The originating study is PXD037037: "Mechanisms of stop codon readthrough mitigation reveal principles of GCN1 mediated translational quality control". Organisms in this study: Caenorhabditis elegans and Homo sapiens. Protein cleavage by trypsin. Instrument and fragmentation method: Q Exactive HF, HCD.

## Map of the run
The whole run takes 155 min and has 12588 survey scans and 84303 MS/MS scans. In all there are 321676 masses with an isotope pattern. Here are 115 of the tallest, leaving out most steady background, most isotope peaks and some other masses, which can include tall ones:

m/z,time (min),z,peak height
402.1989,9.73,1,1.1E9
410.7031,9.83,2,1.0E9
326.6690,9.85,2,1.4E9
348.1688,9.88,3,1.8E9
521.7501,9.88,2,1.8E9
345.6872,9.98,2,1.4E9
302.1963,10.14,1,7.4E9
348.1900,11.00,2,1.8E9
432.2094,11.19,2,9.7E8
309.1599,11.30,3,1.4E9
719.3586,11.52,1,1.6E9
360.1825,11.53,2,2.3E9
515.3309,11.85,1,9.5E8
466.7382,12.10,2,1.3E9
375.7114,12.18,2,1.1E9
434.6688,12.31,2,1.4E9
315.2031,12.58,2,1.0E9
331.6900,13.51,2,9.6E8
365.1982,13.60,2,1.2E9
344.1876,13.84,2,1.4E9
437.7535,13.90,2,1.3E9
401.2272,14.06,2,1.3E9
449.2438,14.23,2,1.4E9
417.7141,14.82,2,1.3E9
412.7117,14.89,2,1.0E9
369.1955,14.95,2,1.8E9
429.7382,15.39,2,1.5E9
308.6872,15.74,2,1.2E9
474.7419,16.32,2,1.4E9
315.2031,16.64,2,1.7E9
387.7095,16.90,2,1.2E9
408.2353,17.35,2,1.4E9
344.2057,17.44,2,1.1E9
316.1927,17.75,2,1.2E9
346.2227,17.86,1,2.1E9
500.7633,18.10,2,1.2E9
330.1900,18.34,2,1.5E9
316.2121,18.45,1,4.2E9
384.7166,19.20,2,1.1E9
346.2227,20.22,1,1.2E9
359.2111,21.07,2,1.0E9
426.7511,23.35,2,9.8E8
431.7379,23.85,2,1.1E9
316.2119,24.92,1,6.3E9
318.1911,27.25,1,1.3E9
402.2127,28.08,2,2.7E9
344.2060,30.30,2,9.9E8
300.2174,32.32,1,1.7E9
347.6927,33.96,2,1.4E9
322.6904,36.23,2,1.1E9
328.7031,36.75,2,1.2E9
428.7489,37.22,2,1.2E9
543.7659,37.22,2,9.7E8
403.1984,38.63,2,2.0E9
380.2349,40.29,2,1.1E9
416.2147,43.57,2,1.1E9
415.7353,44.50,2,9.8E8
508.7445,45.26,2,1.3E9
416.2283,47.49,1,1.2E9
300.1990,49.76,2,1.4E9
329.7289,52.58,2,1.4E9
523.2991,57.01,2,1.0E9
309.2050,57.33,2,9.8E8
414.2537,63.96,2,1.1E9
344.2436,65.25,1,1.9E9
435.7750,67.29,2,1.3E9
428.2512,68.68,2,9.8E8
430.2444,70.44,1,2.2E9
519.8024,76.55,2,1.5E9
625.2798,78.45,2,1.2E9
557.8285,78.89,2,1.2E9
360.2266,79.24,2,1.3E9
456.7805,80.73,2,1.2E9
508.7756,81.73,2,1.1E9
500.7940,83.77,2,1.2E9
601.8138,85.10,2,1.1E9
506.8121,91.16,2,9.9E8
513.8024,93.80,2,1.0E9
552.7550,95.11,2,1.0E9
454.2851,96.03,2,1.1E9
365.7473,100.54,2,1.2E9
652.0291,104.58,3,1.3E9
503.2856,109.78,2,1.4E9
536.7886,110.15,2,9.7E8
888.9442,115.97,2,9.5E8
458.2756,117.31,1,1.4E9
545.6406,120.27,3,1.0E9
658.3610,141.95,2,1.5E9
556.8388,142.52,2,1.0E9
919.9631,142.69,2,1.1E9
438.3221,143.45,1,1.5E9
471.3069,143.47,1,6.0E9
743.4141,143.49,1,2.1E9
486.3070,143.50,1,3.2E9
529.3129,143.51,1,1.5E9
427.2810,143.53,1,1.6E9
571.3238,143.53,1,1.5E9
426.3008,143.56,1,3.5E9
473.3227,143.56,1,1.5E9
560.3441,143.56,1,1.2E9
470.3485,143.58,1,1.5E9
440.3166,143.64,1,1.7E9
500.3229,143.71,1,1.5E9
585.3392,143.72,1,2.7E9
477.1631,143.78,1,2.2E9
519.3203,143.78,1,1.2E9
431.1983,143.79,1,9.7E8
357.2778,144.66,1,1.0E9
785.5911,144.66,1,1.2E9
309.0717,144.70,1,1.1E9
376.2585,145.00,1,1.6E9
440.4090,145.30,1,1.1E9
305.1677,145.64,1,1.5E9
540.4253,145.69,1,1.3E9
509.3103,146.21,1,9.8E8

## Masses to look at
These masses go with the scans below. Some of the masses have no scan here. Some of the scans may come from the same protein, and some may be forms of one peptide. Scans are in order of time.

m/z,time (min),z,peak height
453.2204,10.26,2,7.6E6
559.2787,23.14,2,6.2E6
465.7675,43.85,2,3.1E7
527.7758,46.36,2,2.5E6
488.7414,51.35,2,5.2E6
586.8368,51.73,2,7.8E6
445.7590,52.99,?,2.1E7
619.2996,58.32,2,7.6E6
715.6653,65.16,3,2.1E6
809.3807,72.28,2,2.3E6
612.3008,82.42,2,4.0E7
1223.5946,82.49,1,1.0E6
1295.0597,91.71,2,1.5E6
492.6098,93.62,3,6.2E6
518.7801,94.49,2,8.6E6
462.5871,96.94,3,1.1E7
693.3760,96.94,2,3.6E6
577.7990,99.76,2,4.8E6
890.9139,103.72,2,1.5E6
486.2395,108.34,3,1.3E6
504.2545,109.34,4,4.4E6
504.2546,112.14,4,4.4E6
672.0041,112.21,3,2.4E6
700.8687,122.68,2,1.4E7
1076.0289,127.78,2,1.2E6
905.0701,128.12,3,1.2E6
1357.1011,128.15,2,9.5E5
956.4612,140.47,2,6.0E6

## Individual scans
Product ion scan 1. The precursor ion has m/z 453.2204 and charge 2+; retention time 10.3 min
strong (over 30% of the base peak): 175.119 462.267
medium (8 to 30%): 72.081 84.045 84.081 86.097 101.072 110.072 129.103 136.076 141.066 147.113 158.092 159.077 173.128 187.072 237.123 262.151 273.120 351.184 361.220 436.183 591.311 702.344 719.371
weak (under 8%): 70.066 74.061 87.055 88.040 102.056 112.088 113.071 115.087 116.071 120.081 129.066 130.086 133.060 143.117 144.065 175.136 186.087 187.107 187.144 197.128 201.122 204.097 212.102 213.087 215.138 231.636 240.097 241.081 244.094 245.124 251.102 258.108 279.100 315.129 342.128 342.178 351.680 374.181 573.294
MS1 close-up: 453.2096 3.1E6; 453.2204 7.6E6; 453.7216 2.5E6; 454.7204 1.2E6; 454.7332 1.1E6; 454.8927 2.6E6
Fragment matches:
175.12: y1 +R
262.15: y2 +S
361.22: y3 +V
462.27: y4 +T
231.64: y4 2+
591.31: y5 +E
719.37: y6 +Q
187.07: b2 +AD
315.13: b3 +Q
158.09: y1-NH3
245.12: y2-NH3
573.29: y5-H2O
702.34: y6-NH3
351.18: y6-H2O 2+
159.08: a2
173.13: internal TV-CO
187.11: internal VS
201.12: internal TV
240.10: internal QE-H2O
244.09: internal DQ
258.11: internal QE
72.08: immonium V
74.06: immonium T
84.05: immonium E-H2O
88.04: immonium D
101.07: immonium Q
102.06: immonium E
112.09: immonium R-NH3
Best hit: ADQETVSR [firm, 99%]
Protein: FBA_2 domain-containing protein (CELE_Y45G5AM.3, Q9GUI8)

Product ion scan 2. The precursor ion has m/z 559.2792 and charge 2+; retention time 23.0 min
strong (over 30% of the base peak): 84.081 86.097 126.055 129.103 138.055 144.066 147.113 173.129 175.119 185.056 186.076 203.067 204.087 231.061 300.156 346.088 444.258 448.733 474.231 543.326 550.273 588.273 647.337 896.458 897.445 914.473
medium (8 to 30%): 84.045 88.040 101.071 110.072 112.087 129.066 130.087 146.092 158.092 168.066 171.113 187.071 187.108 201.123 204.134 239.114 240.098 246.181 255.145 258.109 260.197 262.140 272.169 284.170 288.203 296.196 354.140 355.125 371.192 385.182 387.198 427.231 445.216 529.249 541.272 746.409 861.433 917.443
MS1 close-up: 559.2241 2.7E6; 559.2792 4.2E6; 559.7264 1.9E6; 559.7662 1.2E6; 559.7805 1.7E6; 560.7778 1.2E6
Fragment matches: no assignments
Best hit: unknown

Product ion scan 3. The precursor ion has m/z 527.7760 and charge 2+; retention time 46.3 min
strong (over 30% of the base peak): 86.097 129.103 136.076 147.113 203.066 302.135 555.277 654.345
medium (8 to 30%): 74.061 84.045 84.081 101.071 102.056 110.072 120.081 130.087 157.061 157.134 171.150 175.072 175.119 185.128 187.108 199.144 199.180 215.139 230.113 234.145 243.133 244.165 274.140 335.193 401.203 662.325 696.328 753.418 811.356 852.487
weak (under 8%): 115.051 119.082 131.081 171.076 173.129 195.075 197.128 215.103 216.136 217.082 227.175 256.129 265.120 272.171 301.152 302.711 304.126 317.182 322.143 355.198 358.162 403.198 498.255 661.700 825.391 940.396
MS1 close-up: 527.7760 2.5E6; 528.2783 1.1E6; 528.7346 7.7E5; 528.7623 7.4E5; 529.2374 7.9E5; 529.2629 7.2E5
Fragment matches:
147.11: y1 +K
234.15: y2 +S
335.19: y3 +T
498.26: y4 +Y
555.28: y5 +G
654.35: y6 +V
753.42: y7 +V
852.49: y8 +V
203.07: b2 +SD
302.14: b3 +V
401.20: b4 +V
129.10: y1-H2O
130.09: y1-NH3
216.14: y2-H2O
317.18: y3-H2O
175.07: a2
274.14: a3
171.15: internal VV-CO
187.11: internal DV-CO
199.14: internal VV
215.10: internal DV
265.12: internal YT
74.06: immonium T
84.08: immonium K-NH3
136.08: immonium Y
Best hit: SDVVVGYTSK [firm, 99%]
Protein: ABC transporter ced-7 (ced-7, P34358)

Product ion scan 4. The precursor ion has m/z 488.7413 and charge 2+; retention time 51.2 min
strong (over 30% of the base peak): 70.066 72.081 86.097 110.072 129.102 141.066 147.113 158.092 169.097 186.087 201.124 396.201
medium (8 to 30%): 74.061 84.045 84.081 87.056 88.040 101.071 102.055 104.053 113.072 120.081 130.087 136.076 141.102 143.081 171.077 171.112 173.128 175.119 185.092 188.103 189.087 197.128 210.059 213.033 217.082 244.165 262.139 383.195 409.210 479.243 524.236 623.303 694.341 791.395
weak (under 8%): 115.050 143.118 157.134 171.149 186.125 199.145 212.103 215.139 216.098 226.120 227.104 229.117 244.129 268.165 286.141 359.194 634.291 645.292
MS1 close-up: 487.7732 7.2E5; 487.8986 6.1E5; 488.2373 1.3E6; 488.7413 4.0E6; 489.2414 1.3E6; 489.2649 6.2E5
Fragment matches:
147.11: y1 +K
262.14: y2 +D
409.21: y3 +F
524.24: y4 +D
623.30: y5 +V
694.34: y6 +A
791.40: y7 +P
396.20: y7 2+
186.09: b2 +NA
129.10: y1-H2O
130.09: y1-NH3
244.13: y2-H2O
87.06: a1
158.09: a2
141.10: internal AP-CO
143.12: internal AV-CO
169.10: internal AP
171.11: internal AV
268.17: internal PAV
286.14: internal AVD
383.20: internal PAVD
645.29: internal PAVDFD
70.07: immonium P
72.08: immonium V
84.08: immonium K-NH3
88.04: immonium D
120.08: immonium F
Best hit: NAPAVDFDK [firm, 99%]
Protein: Bifunctional lysine-specific demethylase and histidyl-hydroxylase NO66 (jmjc-1, O01658)

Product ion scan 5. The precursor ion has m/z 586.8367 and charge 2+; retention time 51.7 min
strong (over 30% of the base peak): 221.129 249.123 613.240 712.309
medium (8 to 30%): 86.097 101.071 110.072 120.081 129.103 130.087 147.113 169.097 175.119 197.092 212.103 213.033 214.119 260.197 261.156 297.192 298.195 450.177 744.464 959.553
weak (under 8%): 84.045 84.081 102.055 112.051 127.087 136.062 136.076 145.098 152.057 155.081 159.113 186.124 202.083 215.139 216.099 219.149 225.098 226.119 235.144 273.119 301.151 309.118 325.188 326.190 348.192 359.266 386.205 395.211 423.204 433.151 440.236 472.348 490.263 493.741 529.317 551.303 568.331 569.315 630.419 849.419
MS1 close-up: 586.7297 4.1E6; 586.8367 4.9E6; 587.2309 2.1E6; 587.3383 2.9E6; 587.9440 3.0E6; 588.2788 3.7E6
Fragment matches:
147.11: y1 +K
260.20: y2 +I
359.27: y3 +V
472.35: y4 +L
630.42: y6 +SA
744.46: y7 +N
959.55: y9 +SQ
214.12: b2 +VN
301.15: b3 +S
129.10: y1-H2O
130.09: y1-NH3
197.09: b2-NH3
186.12: a2
84.05: immonium Q-NH3
84.08: immonium K-NH3
86.10: immonium L/I
101.07: immonium Q
Best hit: VNSQNSALVIK [firm, 99%]
Protein: ABC transporter ced-7 (ced-7, P34358)

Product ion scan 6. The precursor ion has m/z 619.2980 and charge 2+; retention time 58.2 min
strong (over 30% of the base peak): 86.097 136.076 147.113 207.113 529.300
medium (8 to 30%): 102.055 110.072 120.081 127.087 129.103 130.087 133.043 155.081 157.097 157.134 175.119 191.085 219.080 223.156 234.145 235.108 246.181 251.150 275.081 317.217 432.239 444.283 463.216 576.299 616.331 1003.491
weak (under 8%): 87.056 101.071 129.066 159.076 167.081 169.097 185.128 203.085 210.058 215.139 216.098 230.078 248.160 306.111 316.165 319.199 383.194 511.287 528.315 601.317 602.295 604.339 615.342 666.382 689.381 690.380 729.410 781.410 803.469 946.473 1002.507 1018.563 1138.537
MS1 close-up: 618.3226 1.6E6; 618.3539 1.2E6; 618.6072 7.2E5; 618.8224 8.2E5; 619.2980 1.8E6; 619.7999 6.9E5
Fragment matches:
147.11: y1 +K
246.18: y2 +V
317.22: y3 +A
432.24: y4 +N[Deamidated]
529.30: y5 +P
616.33: y6 +S
729.41: y7 +L
946.47: y9 +GC[Carbamidomethyl]
1003.49: y10 +G
235.11: b2 +AY
129.10: y1-H2O
130.09: y1-NH3
207.11: a2
275.08: internal GGC[Carbamidomethyl]
383.19: internal PN[Deamidated]AV
86.10: immonium L/I
133.04: immonium C(cam)
136.08: immonium Y
Best hit: AYGGC[Carbamidomethyl]LSPN[Deamidated]AVK [firm, 98%]
Protein: Large ribosomal subunit protein eL34 (rpl-34, A3QMC5)

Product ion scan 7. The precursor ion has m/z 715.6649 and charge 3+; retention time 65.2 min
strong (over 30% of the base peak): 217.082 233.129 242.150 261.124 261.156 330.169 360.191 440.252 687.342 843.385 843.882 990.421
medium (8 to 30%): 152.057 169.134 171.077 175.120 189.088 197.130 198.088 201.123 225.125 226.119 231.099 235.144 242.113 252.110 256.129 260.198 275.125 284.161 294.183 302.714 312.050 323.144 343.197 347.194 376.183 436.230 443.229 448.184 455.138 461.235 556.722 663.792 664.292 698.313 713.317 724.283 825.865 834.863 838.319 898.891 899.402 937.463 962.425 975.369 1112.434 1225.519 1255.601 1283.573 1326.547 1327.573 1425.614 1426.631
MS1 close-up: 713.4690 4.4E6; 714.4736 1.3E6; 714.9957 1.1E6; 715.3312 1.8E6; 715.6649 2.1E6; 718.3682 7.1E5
Fragment matches: no assignments
Best hit: none found

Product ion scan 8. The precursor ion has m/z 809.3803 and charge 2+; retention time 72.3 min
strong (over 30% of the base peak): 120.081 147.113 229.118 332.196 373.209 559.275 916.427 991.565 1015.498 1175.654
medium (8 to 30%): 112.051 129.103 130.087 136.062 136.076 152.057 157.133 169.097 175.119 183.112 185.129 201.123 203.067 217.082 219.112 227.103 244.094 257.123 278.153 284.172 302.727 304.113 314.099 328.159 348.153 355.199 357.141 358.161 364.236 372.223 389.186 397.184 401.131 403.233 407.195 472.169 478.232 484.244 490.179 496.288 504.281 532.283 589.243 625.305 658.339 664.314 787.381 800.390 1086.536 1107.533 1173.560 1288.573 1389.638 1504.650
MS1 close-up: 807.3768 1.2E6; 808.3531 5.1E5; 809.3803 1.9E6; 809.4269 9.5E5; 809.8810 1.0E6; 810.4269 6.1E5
Fragment matches:
147.11: y1 +K
373.21: y3 +PE
559.28: y5 +GE
658.34: y6 +V
787.38: y7 +E
916.43: y8 +E
1015.50: y9 +V
1086.54: y10 +A
1173.56: y11 +S
1288.57: y12 +D
1389.64: y13 +T
1504.65: y14 +D
229.12: b2 +ID
129.10: y1-H2O
130.09: y1-NH3
355.20: y3-H2O
484.24: y4-H2O
201.12: a2
304.11: internal TDS
358.16: internal VEE
Best hit: IDTDSAVEEVGEPEK [firm, 99%]
Protein: FK506-binding protein 5-like (CELE_F56D5.6, Q20881)

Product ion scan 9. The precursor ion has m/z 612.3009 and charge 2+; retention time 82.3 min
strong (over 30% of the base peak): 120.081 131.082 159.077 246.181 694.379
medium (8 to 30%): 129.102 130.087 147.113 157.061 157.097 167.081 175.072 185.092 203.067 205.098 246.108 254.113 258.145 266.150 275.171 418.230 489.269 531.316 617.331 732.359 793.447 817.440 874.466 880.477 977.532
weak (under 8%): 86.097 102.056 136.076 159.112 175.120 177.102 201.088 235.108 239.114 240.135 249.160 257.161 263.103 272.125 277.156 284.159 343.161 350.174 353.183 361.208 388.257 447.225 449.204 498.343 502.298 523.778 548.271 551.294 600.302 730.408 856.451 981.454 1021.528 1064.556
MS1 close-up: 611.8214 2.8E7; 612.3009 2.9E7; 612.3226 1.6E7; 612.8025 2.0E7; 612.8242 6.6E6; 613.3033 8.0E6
Fragment matches:
147.11: y1 +K
275.17: y2 +Q
388.26: y3 +L
502.30: y4 +N
617.33: y5 +D
730.41: y6 +L
817.44: y7 +S
874.47: y8 +G
1021.53: y9 +F
203.07: b2 +SD
129.10: y1-H2O
130.09: y1-NH3
257.16: y2-H2O
258.15: y2-NH3
600.30: y5-NH3
856.45: y8-H2O
175.07: a2
86.10: immonium L/I
120.08: immonium F
Best hit: SDFGSLDNLQK [firm, 99%]
Protein: Superoxide dismutase [Mn] 1, mitochondrial (sod-2, P31161)
Likely interfering peptide: SASPSVYLGDVK, 2+, precursor 611.82. Ions: b2 159.08, b3 246.11, y2 246.18, b4 343.16, y3 361.21, y4 418.23, y5 531.32, y6 694.38, y7 793.45, y8 880.48, y9 977.53, y10 1064.56

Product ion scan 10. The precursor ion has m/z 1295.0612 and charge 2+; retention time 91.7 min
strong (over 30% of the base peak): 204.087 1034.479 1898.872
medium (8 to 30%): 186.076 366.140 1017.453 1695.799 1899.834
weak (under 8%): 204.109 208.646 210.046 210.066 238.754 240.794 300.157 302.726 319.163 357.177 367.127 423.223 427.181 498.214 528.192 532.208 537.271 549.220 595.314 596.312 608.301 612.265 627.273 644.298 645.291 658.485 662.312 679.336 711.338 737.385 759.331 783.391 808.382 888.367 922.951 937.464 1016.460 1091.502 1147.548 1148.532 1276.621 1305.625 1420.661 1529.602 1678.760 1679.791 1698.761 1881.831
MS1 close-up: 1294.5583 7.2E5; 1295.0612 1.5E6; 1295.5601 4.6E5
Fragment matches:
423.22: y3 +FEK
537.27: y4 +N
608.30: y5 +A
679.34: y6 +A
808.38: y7 +E
1034.48: y9 +PE
1147.55: y10 +I
1305.63: y12 +GT
549.22: b5
662.31: b6 +I
1017.45: b9 +PEE
1420.66: b13
1016.46: y9-H2O
532.21: b5-NH3
644.30: b6-H2O
645.29: b6-NH3
186.08: ox HexNAc-H2O
204.09: ox HexNAc
366.14: ox HexHexNAc
528.19: ox Hex2HexNAc
1695.80: Y0
1898.87: Y1
427.18: internal PEEA
498.21: internal PEEAA
Best hit: FEN[Glycan:HexNAc2Hex3]GTIPEEAANFEK at M+1 [good, 90%]
Protein: ABC transporter ced-7 (ced-7, P34358)

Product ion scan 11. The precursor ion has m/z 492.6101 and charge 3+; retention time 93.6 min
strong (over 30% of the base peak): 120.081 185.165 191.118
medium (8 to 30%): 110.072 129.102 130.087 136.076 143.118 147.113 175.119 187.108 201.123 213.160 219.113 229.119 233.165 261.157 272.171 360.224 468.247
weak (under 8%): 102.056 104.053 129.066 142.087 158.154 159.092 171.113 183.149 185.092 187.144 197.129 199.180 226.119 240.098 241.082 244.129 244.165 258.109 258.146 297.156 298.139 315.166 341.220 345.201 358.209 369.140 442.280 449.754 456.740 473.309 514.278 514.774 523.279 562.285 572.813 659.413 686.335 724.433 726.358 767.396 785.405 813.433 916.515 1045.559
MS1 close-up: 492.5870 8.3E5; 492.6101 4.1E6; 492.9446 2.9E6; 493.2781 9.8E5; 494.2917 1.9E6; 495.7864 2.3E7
Fragment matches:
147.11: y1 +K
261.16: y2 +N
360.22: y3 +V
473.31: y4 +I
659.41: y5 +K[Carboxymethyl]
916.52: y7 +EQ
1045.56: y8 +E
523.28: y8 2+
572.81: y9 2+ +V
219.11: b2 +AF
129.10: y1-H2O
130.09: y1-NH3
244.13: y2-NH3
449.75: y7-H2O 2+
514.28: y8-H2O 2+
514.77: y8-NH3 2+
191.12: a2
185.17: internal LV-CO
201.12: internal VE-CO
213.16: internal LV
229.12: internal VE
240.10: internal EQ-H2O
258.11: internal EQ
315.17: internal QK[Carboxymethyl]
102.06: immonium E
120.08: immonium F
Best hit: AFLVEEQK[Carboxymethyl]IVNK [fair, 75%]
Protein: Large ribosomal subunit protein eL34 (rpl-34, A3QMC5), if the peptide is right

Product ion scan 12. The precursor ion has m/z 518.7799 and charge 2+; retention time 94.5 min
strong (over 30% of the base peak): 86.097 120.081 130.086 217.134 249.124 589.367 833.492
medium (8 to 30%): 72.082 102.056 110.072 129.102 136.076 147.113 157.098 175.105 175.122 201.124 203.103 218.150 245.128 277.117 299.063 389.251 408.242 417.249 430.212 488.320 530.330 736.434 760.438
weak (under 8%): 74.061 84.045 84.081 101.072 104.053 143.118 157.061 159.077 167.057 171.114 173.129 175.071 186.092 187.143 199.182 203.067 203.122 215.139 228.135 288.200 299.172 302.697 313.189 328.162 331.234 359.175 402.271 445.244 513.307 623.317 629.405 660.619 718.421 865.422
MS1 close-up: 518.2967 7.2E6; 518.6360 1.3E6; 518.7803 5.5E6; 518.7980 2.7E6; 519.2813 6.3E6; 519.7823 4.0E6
Fragment matches:
147.11: y1 +K
218.15: y2 +A
331.23: y3 +L
402.27: y4 +A
530.33: y5 +Q
629.41: y6 +V
760.44: y7 +M
445.24: y8 2+ +E
277.12: b2 +FE
129.10: y1-H2O
130.09: y1-NH3
201.12: y2-NH3
513.31: y5-NH3
249.12: a2
228.14: internal VQ
299.17: internal VQA
313.19: internal QAL
359.18: internal MVQ
430.21: internal MVQA
72.08: immonium V
84.05: immonium E-H2O
84.08: immonium K-NH3
86.10: immonium L/I
101.07: immonium Q
102.06: immonium E
104.05: immonium M
120.08: immonium F
Best hit: FEMVQALAK [firm, 99%]
Protein: ABC transporter ced-7 (ced-7, P34358)
Likely interfering peptide: TTPFTVTIR, 2+, precursor 518.30. Ions: b2 203.10, y3 389.25, y4 488.32, y5 589.37, y6 736.43, y7 833.49

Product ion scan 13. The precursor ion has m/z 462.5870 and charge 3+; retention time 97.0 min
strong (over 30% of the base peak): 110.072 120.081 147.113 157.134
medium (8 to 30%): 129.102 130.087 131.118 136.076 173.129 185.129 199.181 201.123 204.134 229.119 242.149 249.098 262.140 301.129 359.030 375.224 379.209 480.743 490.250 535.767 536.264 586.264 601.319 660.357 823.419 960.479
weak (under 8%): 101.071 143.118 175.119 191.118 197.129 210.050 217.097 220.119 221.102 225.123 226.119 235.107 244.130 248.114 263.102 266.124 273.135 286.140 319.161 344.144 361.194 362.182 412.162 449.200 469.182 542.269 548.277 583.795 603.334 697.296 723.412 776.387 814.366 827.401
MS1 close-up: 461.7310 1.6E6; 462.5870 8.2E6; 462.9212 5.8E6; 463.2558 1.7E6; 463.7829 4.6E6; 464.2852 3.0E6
Fragment matches:
147.11: y1 +K
262.14: y2 +D
375.22: y3 +L
490.25: y4 +D
603.33: y5 +I
660.36: y6 +G
823.42: y7 +Y
960.48: y8 +H
480.74: y8 2+
601.32: y10 2+ +LQ
185.13: b2 +AL
129.10: y1-H2O
130.09: y1-NH3
244.13: y2-H2O
535.77: y9-H2O 2+
536.26: y9-NH3 2+
157.13: a2
201.12: internal ID-CO
229.12: internal ID
242.15: internal LQ
266.12: internal QH
273.14: internal HY-CO
286.14: internal GID
301.13: internal HY
344.14: internal DLD
379.21: internal LQH
449.20: internal YGID
542.27: internal LQHY
101.07: immonium Q
110.07: immonium H
136.08: immonium Y
Best hit: ALLQHYGIDLDK [firm, 99%]
Protein: Uncharacterized protein B0310.1 (B0310.1, Q10937)

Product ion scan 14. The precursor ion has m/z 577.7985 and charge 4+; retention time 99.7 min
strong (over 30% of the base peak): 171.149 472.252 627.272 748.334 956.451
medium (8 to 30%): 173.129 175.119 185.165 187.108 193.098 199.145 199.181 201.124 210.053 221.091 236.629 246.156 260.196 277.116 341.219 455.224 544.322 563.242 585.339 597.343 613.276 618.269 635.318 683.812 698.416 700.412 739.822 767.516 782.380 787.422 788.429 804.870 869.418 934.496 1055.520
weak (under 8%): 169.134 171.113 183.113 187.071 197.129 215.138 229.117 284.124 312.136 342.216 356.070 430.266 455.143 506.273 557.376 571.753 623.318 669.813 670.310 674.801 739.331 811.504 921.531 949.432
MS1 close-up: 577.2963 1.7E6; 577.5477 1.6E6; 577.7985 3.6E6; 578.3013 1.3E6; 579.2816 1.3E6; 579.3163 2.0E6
Fragment matches:
175.12: y1 +R
246.16: y2 +A
472.25: y4 +PE
236.63: y4 2+
585.34: y5 +L
698.42: y6 +I
811.50: y7 +I
563.24: b10 2+
627.27: b11 2+ +Q
683.81: b12 2+ +I
748.33: b13 2+ +E
804.87: b14 2+ +I
455.22: y4-NH3
618.27: b11-H2O 2+
674.80: b12-H2O 2+
739.33: b13-H2O 2+
739.82: b13-NH3 2+
Best hit: EAERGEMHGQQIEIILPEAR at M+2 [good, 90%]
Protein: ABC transporter ced-7 (ced-7, P34358)

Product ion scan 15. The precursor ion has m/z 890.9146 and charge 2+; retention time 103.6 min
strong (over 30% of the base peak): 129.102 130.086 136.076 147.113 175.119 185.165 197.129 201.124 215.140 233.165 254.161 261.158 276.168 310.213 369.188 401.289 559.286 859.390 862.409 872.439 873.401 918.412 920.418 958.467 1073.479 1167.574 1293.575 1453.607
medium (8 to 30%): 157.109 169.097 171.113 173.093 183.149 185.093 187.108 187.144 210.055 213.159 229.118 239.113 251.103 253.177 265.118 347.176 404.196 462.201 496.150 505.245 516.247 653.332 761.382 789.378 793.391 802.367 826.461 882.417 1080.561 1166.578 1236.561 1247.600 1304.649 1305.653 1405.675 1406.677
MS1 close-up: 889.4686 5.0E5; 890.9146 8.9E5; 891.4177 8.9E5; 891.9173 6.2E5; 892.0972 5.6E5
Fragment matches:
175.12: y1 +R
276.17: y2 +T
559.29: y5 +PGE
802.37: y7 +NE
859.39: y8 +G
958.47: y9 +V
1073.48: y10 +D
1236.56: y11 +Y
1293.58: y12 +G
1453.61: y13 +C[Carbamidomethyl]
215.14: b2 +IT
157.11: y1-H2O
197.13: b2-H2O
310.21: b3-H2O
187.14: a2
496.15: internal C[Carbamidomethyl]GYD
136.08: immonium Y
Best hit: ITIC[Carbamidomethyl]GYDVGNEPGETR [firm, 99%]
Protein: ABC transporter ced-7 (ced-7, P34358)

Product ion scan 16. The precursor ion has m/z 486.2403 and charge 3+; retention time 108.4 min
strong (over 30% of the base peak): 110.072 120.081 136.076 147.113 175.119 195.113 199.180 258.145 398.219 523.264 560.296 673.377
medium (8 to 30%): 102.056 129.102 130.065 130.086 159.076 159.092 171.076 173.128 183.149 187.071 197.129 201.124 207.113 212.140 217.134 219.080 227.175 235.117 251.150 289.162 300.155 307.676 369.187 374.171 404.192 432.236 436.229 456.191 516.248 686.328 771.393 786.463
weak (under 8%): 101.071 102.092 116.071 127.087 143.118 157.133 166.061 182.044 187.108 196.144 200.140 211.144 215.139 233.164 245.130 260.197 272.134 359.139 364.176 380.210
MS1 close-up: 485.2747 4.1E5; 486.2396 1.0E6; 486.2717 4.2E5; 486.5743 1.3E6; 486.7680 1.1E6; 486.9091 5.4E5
Fragment matches:
175.12: y1 +R
289.16: y2 +N
436.23: y3 +F
523.26: y4 +S
686.33: y5 +Y
398.22: b3 +FIH
771.39: b6 +PFE
272.13: y2-NH3
380.21: b3-H2O
233.16: a2
374.17: internal PFE
102.06: immonium E
110.07: immonium H
120.08: immonium F
136.08: immonium Y
Best hit: FIHPFEYSFNR [firm, 99%]
Protein: Uncharacterized protein B0310.1 (B0310.1, Q10937)

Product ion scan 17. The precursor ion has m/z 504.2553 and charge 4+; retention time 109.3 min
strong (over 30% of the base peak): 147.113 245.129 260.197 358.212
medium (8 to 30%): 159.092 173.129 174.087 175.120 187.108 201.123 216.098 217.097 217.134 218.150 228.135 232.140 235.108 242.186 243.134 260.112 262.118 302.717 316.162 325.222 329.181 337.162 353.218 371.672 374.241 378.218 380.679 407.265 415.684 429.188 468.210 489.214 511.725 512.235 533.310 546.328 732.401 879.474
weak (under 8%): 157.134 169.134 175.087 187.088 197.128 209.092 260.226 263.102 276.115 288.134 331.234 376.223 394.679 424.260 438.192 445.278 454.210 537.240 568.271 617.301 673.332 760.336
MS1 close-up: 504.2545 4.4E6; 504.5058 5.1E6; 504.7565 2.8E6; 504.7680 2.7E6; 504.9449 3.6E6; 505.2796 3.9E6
Fragment matches:
147.11: y1 +K
218.15: y2 +A
331.23: y3 +L
445.28: y4 +N
546.33: y5 +T
732.40: y6 +W
879.47: y7 +F
263.10: b2 +FN[Deamidated]
468.21: b9 2+
511.73: b10 2+ +S
568.27: b11 2+ +I
201.12: y2-NH3
235.11: a2
329.18: internal TNL
159.09: immonium W
Best hit: FN[Deamidated]GGGHINHSIFWTNLAK [fair, 75%]; alternatively FNGGGHIN[Deamidated]HSIFWTNLAK [speculative, 20%]
The site of the modification is ambiguous.
Protein: Superoxide dismutase [Mn] 1, mitochondrial (sod-2, P31161) (or a close relative)

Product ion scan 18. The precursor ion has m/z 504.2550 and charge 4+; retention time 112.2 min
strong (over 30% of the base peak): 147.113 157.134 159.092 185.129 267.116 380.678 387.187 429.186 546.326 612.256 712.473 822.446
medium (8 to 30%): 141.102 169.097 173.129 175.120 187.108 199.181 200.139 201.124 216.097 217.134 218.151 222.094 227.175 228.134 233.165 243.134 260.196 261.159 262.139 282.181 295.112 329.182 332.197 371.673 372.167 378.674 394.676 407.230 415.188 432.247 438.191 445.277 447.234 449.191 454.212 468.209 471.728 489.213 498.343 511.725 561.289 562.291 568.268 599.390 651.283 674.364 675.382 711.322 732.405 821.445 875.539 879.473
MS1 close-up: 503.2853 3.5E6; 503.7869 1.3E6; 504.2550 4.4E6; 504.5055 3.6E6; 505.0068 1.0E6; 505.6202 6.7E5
Fragment matches:
147.11: y1 +K
218.15: y2 +A
445.28: y4 +NL
546.33: y5 +T
732.41: y6 +W
879.47: y7 +F
468.21: b9 2+
511.73: b10 2+ +S
568.27: b11 2+ +I
200.14: y2-H2O
201.12: y2-NH3
159.09: immonium W
Best hit: FN[Deamidated]GGGHINHSIFWTNLAK [fair, 80%]
Protein: Superoxide dismutase [Mn] 1, mitochondrial (sod-2, P31161) (or a close relative), if the peptide is right

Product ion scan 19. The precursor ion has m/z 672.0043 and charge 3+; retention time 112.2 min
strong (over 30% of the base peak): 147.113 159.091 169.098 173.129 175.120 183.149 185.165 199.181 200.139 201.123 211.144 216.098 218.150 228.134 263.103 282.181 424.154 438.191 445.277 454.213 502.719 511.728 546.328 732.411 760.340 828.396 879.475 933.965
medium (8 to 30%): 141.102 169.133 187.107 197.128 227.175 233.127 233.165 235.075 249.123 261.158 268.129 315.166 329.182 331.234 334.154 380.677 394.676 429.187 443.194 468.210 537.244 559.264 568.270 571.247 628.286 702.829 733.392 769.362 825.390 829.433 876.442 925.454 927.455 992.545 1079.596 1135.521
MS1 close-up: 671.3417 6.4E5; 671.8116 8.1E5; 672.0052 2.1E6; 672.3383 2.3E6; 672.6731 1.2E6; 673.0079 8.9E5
Fragment matches:
147.11: y1 +K
218.15: y2 +A
331.23: y3 +L
445.28: y4 +N
546.33: y5 +T
732.41: y6 +W
879.48: y7 +F
992.55: y8 +I
1079.60: y9 +S
876.44: y16 2+
933.97: y17 2+ +N[Deamidated]
263.10: b2 +FN[Deamidated]
468.21: b9 2+
511.73: b10 2+ +S
1135.52: b11 +I
568.27: b11 2+
200.14: y2-H2O
201.12: y2-NH3
502.72: b10-H2O 2+
559.26: b11-H2O 2+
925.45: b17-H2O 2+
216.10: internal TN
228.13: internal IN
233.17: internal IF-CO
261.16: internal IF
329.18: internal TNL
334.15: internal FW
159.09: immonium W
Best hit: FN[Deamidated]GGGHINHSIFWTNLAK [firm, 99%]
Protein: Superoxide dismutase [Mn] 1, mitochondrial (sod-2, P31161) (or a close relative)

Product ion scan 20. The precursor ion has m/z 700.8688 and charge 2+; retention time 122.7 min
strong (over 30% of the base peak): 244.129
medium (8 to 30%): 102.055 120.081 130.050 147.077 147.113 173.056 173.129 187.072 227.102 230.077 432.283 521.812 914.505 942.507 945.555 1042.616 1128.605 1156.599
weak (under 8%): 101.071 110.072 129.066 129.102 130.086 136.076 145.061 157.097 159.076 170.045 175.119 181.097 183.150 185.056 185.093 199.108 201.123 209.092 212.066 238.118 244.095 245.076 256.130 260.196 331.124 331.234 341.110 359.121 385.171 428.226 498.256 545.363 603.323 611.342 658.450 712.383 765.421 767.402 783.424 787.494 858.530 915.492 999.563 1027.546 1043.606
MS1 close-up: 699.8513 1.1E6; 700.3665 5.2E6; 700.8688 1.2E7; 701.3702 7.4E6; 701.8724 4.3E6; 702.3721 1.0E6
Fragment matches:
147.11: y1 +K
260.20: y2 +I
331.23: y3 +A
432.28: y4 +T
545.36: y5 +L
658.45: y6 +L
787.49: y7 +E
858.53: y8 +A
945.56: y9 +S
1042.62: y10 +P
521.81: y10 2+
173.06: b2 +DG
230.08: b3 +G
359.12: b4 +E
129.10: y1-H2O
130.09: y1-NH3
212.07: b3-H2O
341.11: b4-H2O
145.06: a2
331.12: a4
238.12: internal PSA-H2O
244.10: internal GGE
256.13: internal PSA
385.17: internal EPSA
498.26: internal PSAEL
611.34: internal PSAELL
102.06: immonium E
Best hit: DGGEPSAELLTAIK [firm, 99%]
Protein: Superoxide dismutase [Mn] 1, mitochondrial (sod-2, P31161)

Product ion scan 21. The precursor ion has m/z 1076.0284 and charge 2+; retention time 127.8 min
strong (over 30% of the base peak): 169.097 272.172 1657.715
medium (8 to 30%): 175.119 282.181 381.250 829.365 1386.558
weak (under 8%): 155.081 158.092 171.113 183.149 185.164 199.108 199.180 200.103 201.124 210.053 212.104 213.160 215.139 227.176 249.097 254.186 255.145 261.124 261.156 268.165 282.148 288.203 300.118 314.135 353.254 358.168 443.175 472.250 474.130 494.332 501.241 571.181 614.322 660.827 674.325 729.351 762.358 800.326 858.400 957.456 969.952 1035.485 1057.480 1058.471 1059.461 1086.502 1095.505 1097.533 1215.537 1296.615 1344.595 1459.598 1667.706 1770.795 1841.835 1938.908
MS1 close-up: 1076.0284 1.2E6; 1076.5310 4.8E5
Fragment matches:
175.12: y1 +R
272.17: y2 +P
501.24: y4 +ND
614.32: y5 +L
729.35: y6 +D
858.40: y7 +E
957.46: y8 +V
1086.50: y9 +E
1215.54: y10 +E
1344.60: y11 +E
1459.60: y12 +D
1657.72: y14 +PT
829.37: y14 2+
1770.80: y15 +L
1841.84: y16 +A
1938.91: y17 +P
969.95: y17 2+
213.16: b2 +VI
381.25: b4 +PA
494.33: b5 +L
158.09: y1-NH3
255.15: y2-NH3
185.16: a2
353.25: a4
169.10: internal PA
171.11: internal PT-CO
199.11: internal PT
282.18: internal IPA
314.14: internal PTD
443.18: internal PTDE
Best hit: VIPALPTDEEEVEDLNDPR [firm, 99%]
Protein: FK506-binding protein 5-like (CELE_F56D5.6, Q20881)

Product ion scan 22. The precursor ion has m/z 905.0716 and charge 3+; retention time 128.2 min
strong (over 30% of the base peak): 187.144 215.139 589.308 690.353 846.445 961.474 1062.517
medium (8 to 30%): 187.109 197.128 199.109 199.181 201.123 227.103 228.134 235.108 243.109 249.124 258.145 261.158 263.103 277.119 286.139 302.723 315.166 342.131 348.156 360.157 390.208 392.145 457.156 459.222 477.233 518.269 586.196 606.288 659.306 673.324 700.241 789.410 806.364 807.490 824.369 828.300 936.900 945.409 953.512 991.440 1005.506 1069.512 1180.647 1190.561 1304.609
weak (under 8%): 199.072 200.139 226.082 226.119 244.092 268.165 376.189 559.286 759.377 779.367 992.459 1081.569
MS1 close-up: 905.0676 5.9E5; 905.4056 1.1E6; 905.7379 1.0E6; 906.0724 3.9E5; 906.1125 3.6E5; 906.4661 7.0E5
Fragment matches:
390.21: y3 +NTR
518.27: y4 +Q
589.31: y5 +A
690.35: y6 +T
789.41: y7 +V
846.45: y8 +G
961.47: y9 +D
1062.52: y10 +T
1190.56: y11 +Q
1304.61: y12 +N
945.41: y17 2+
215.14: b2 +TL
477.23: b4 +FD
824.37: b7 +FEA
673.32: y6-NH3
936.90: y17-NH3 2+
197.13: b2-H2O
459.22: b4-H2O
606.29: b5-H2O
806.36: b7-H2O
187.14: a2
199.11: internal PE-CO
201.12: internal VT
226.08: internal EN-H2O
227.10: internal PE
235.11: internal FD-CO
243.11: internal NQ
244.09: internal EN
249.12: internal FE-CO
258.15: internal GVT
261.16: internal LF
263.10: internal FD
277.12: internal FE
342.13: internal PED
348.16: internal FEA
376.19: internal LFD
392.15: internal DFE
457.16: internal PEDD
586.20: internal PEDDE
700.24: internal PEDDEN
Best hit: TLFDFEAPEDDENQTDGVTAQNTR [firm, 99%]
Protein: ABC transporter ced-7 (ced-7, P34358)

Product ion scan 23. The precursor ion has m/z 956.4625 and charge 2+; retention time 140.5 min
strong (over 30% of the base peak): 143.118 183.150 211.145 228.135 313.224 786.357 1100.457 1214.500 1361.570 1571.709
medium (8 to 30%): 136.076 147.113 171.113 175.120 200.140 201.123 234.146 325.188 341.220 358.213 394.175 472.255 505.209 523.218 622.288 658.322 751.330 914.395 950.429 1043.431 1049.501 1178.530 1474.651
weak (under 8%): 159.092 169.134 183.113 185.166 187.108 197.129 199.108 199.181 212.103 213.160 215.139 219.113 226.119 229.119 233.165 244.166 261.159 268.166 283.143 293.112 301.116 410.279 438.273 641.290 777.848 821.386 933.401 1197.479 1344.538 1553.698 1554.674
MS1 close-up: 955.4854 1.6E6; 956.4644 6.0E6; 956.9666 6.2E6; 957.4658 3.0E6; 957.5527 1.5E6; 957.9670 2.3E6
Fragment matches:
147.11: y1 +K
234.15: y2 +S
394.18: y3 +C[Carbamidomethyl]
523.22: y4 +E
622.29: y5 +V
751.33: y6 +E
914.40: y7 +Y
1043.43: y8 +E
1100.46: y9 +G
1214.50: y10 +N
1361.57: y11 +F
1474.65: y12 +L
1571.71: y13 +P
786.36: y13 2+
171.11: b2 +IG
228.14: b3 +G
341.22: b4 +I
438.27: b5 +P
505.21: y4-H2O
1197.48: y10-NH3
1344.54: y11-NH3
1553.70: y13-H2O
1554.67: y13-NH3
777.85: y13-NH3 2+
143.12: a2
200.14: a3
313.22: a4
410.28: a5
183.15: internal IP-CO
201.12: internal EV-CO
211.15: internal IP
229.12: internal EV
233.17: internal LF-CO
261.16: internal LF
268.17: internal GIP
293.11: internal EY
301.12: internal NGE
325.19: internal GGIP
358.21: internal PLF
472.26: internal PLFN
658.32: internal PLFNGE
136.08: immonium Y
Best hit: IGGIPLFNGEYEVEC[Carbamidomethyl]SK [firm, 99%]
Protein: Aspartic protease 3 (asp-3, P55956)

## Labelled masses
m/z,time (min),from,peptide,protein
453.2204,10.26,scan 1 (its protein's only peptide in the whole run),ADQETVSR,FBA_2 domain-containing protein (Q9GUI8) (rests on one peptide)
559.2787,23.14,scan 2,unknown,-
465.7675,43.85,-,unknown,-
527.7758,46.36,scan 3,SDVVVGYTSK,ced-7
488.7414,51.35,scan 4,NAPAVDFDK,jmjc-1
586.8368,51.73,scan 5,VNSQNSALVIK,ced-7
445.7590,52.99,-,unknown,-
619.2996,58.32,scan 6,AYGGC[Carbamidomethyl]LSPN[Deamidated]AVK,rpl-34
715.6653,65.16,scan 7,unknown,-
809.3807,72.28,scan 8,IDTDSAVEEVGEPEK,FK506-binding protein 5-like (Q20881)
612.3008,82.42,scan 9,SDFGSLDNLQK,sod-2
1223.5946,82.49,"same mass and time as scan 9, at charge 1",SDFGSLDNLQK,sod-2
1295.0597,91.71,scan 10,FEN[Glycan:HexNAc2Hex3]GTIPEEAANFEK at M+1,ced-7
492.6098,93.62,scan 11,AFLVEEQK[Carboxymethyl]IVNK (uncertain),"rpl-34, if the peptide is right"
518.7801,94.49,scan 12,FEMVQALAK,ced-7
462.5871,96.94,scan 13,ALLQHYGIDLDK,B0310.1
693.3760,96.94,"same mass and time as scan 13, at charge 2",ALLQHYGIDLDK,B0310.1
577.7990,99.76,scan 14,EAERGEMHGQQIEIILPEAR at M+2,ced-7
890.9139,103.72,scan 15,ITIC[Carbamidomethyl]GYDVGNEPGETR,ced-7
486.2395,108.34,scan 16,FIHPFEYSFNR,B0310.1
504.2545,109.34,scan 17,FN[Deamidated]GGGHINHSIFWTNLAK (site uncertain),sod-2 (or a close relative)
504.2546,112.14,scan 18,FN[Deamidated]GGGHINHSIFWTNLAK (uncertain),"sod-2 (or a close relative), if the peptide is right"
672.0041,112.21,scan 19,FN[Deamidated]GGGHINHSIFWTNLAK,sod-2 (or a close relative)
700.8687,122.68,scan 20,DGGEPSAELLTAIK,sod-2
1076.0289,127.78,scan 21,VIPALPTDEEEVEDLNDPR,FK506-binding protein 5-like (Q20881)
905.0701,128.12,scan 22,TLFDFEAPEDDENQTDGVTAQNTR,ced-7
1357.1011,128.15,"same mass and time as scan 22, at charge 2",TLFDFEAPEDDENQTDGVTAQNTR,ced-7
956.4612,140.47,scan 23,IGGIPLFNGEYEVEC[Carbamidomethyl]SK,asp-3

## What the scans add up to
- Scans 3, 5, 10, 12, 14, 15 and 22: 7 peptides of ABC transporter ced-7 (ced-7, P34358). These scans cover residues 87-96, 469-492, 604-619, 801-820, 1010-1024, 1372-1382 and 1653-1661 of its 1704 residues.
- Scans 8 and 21: 2 peptides of FK506-binding protein 5-like (CELE_F56D5.6, Q20881). These scans cover residues 52-70 and 274-288 of its 449 residues.
- Scans 9, 17, 19 and 20: 3 peptides of Superoxide dismutase [Mn] 1, mitochondrial (sod-2, P31161). These scans cover residues 90-132 of its 221 residues. 1 of the peptides could also come from a close relative. Scan 18 may belong here too.
- Scans 13 and 16: 2 peptides of Uncharacterized protein B0310.1 (B0310.1, Q10937). These scans cover residues 91-102 and 246-256 of its 292 residues.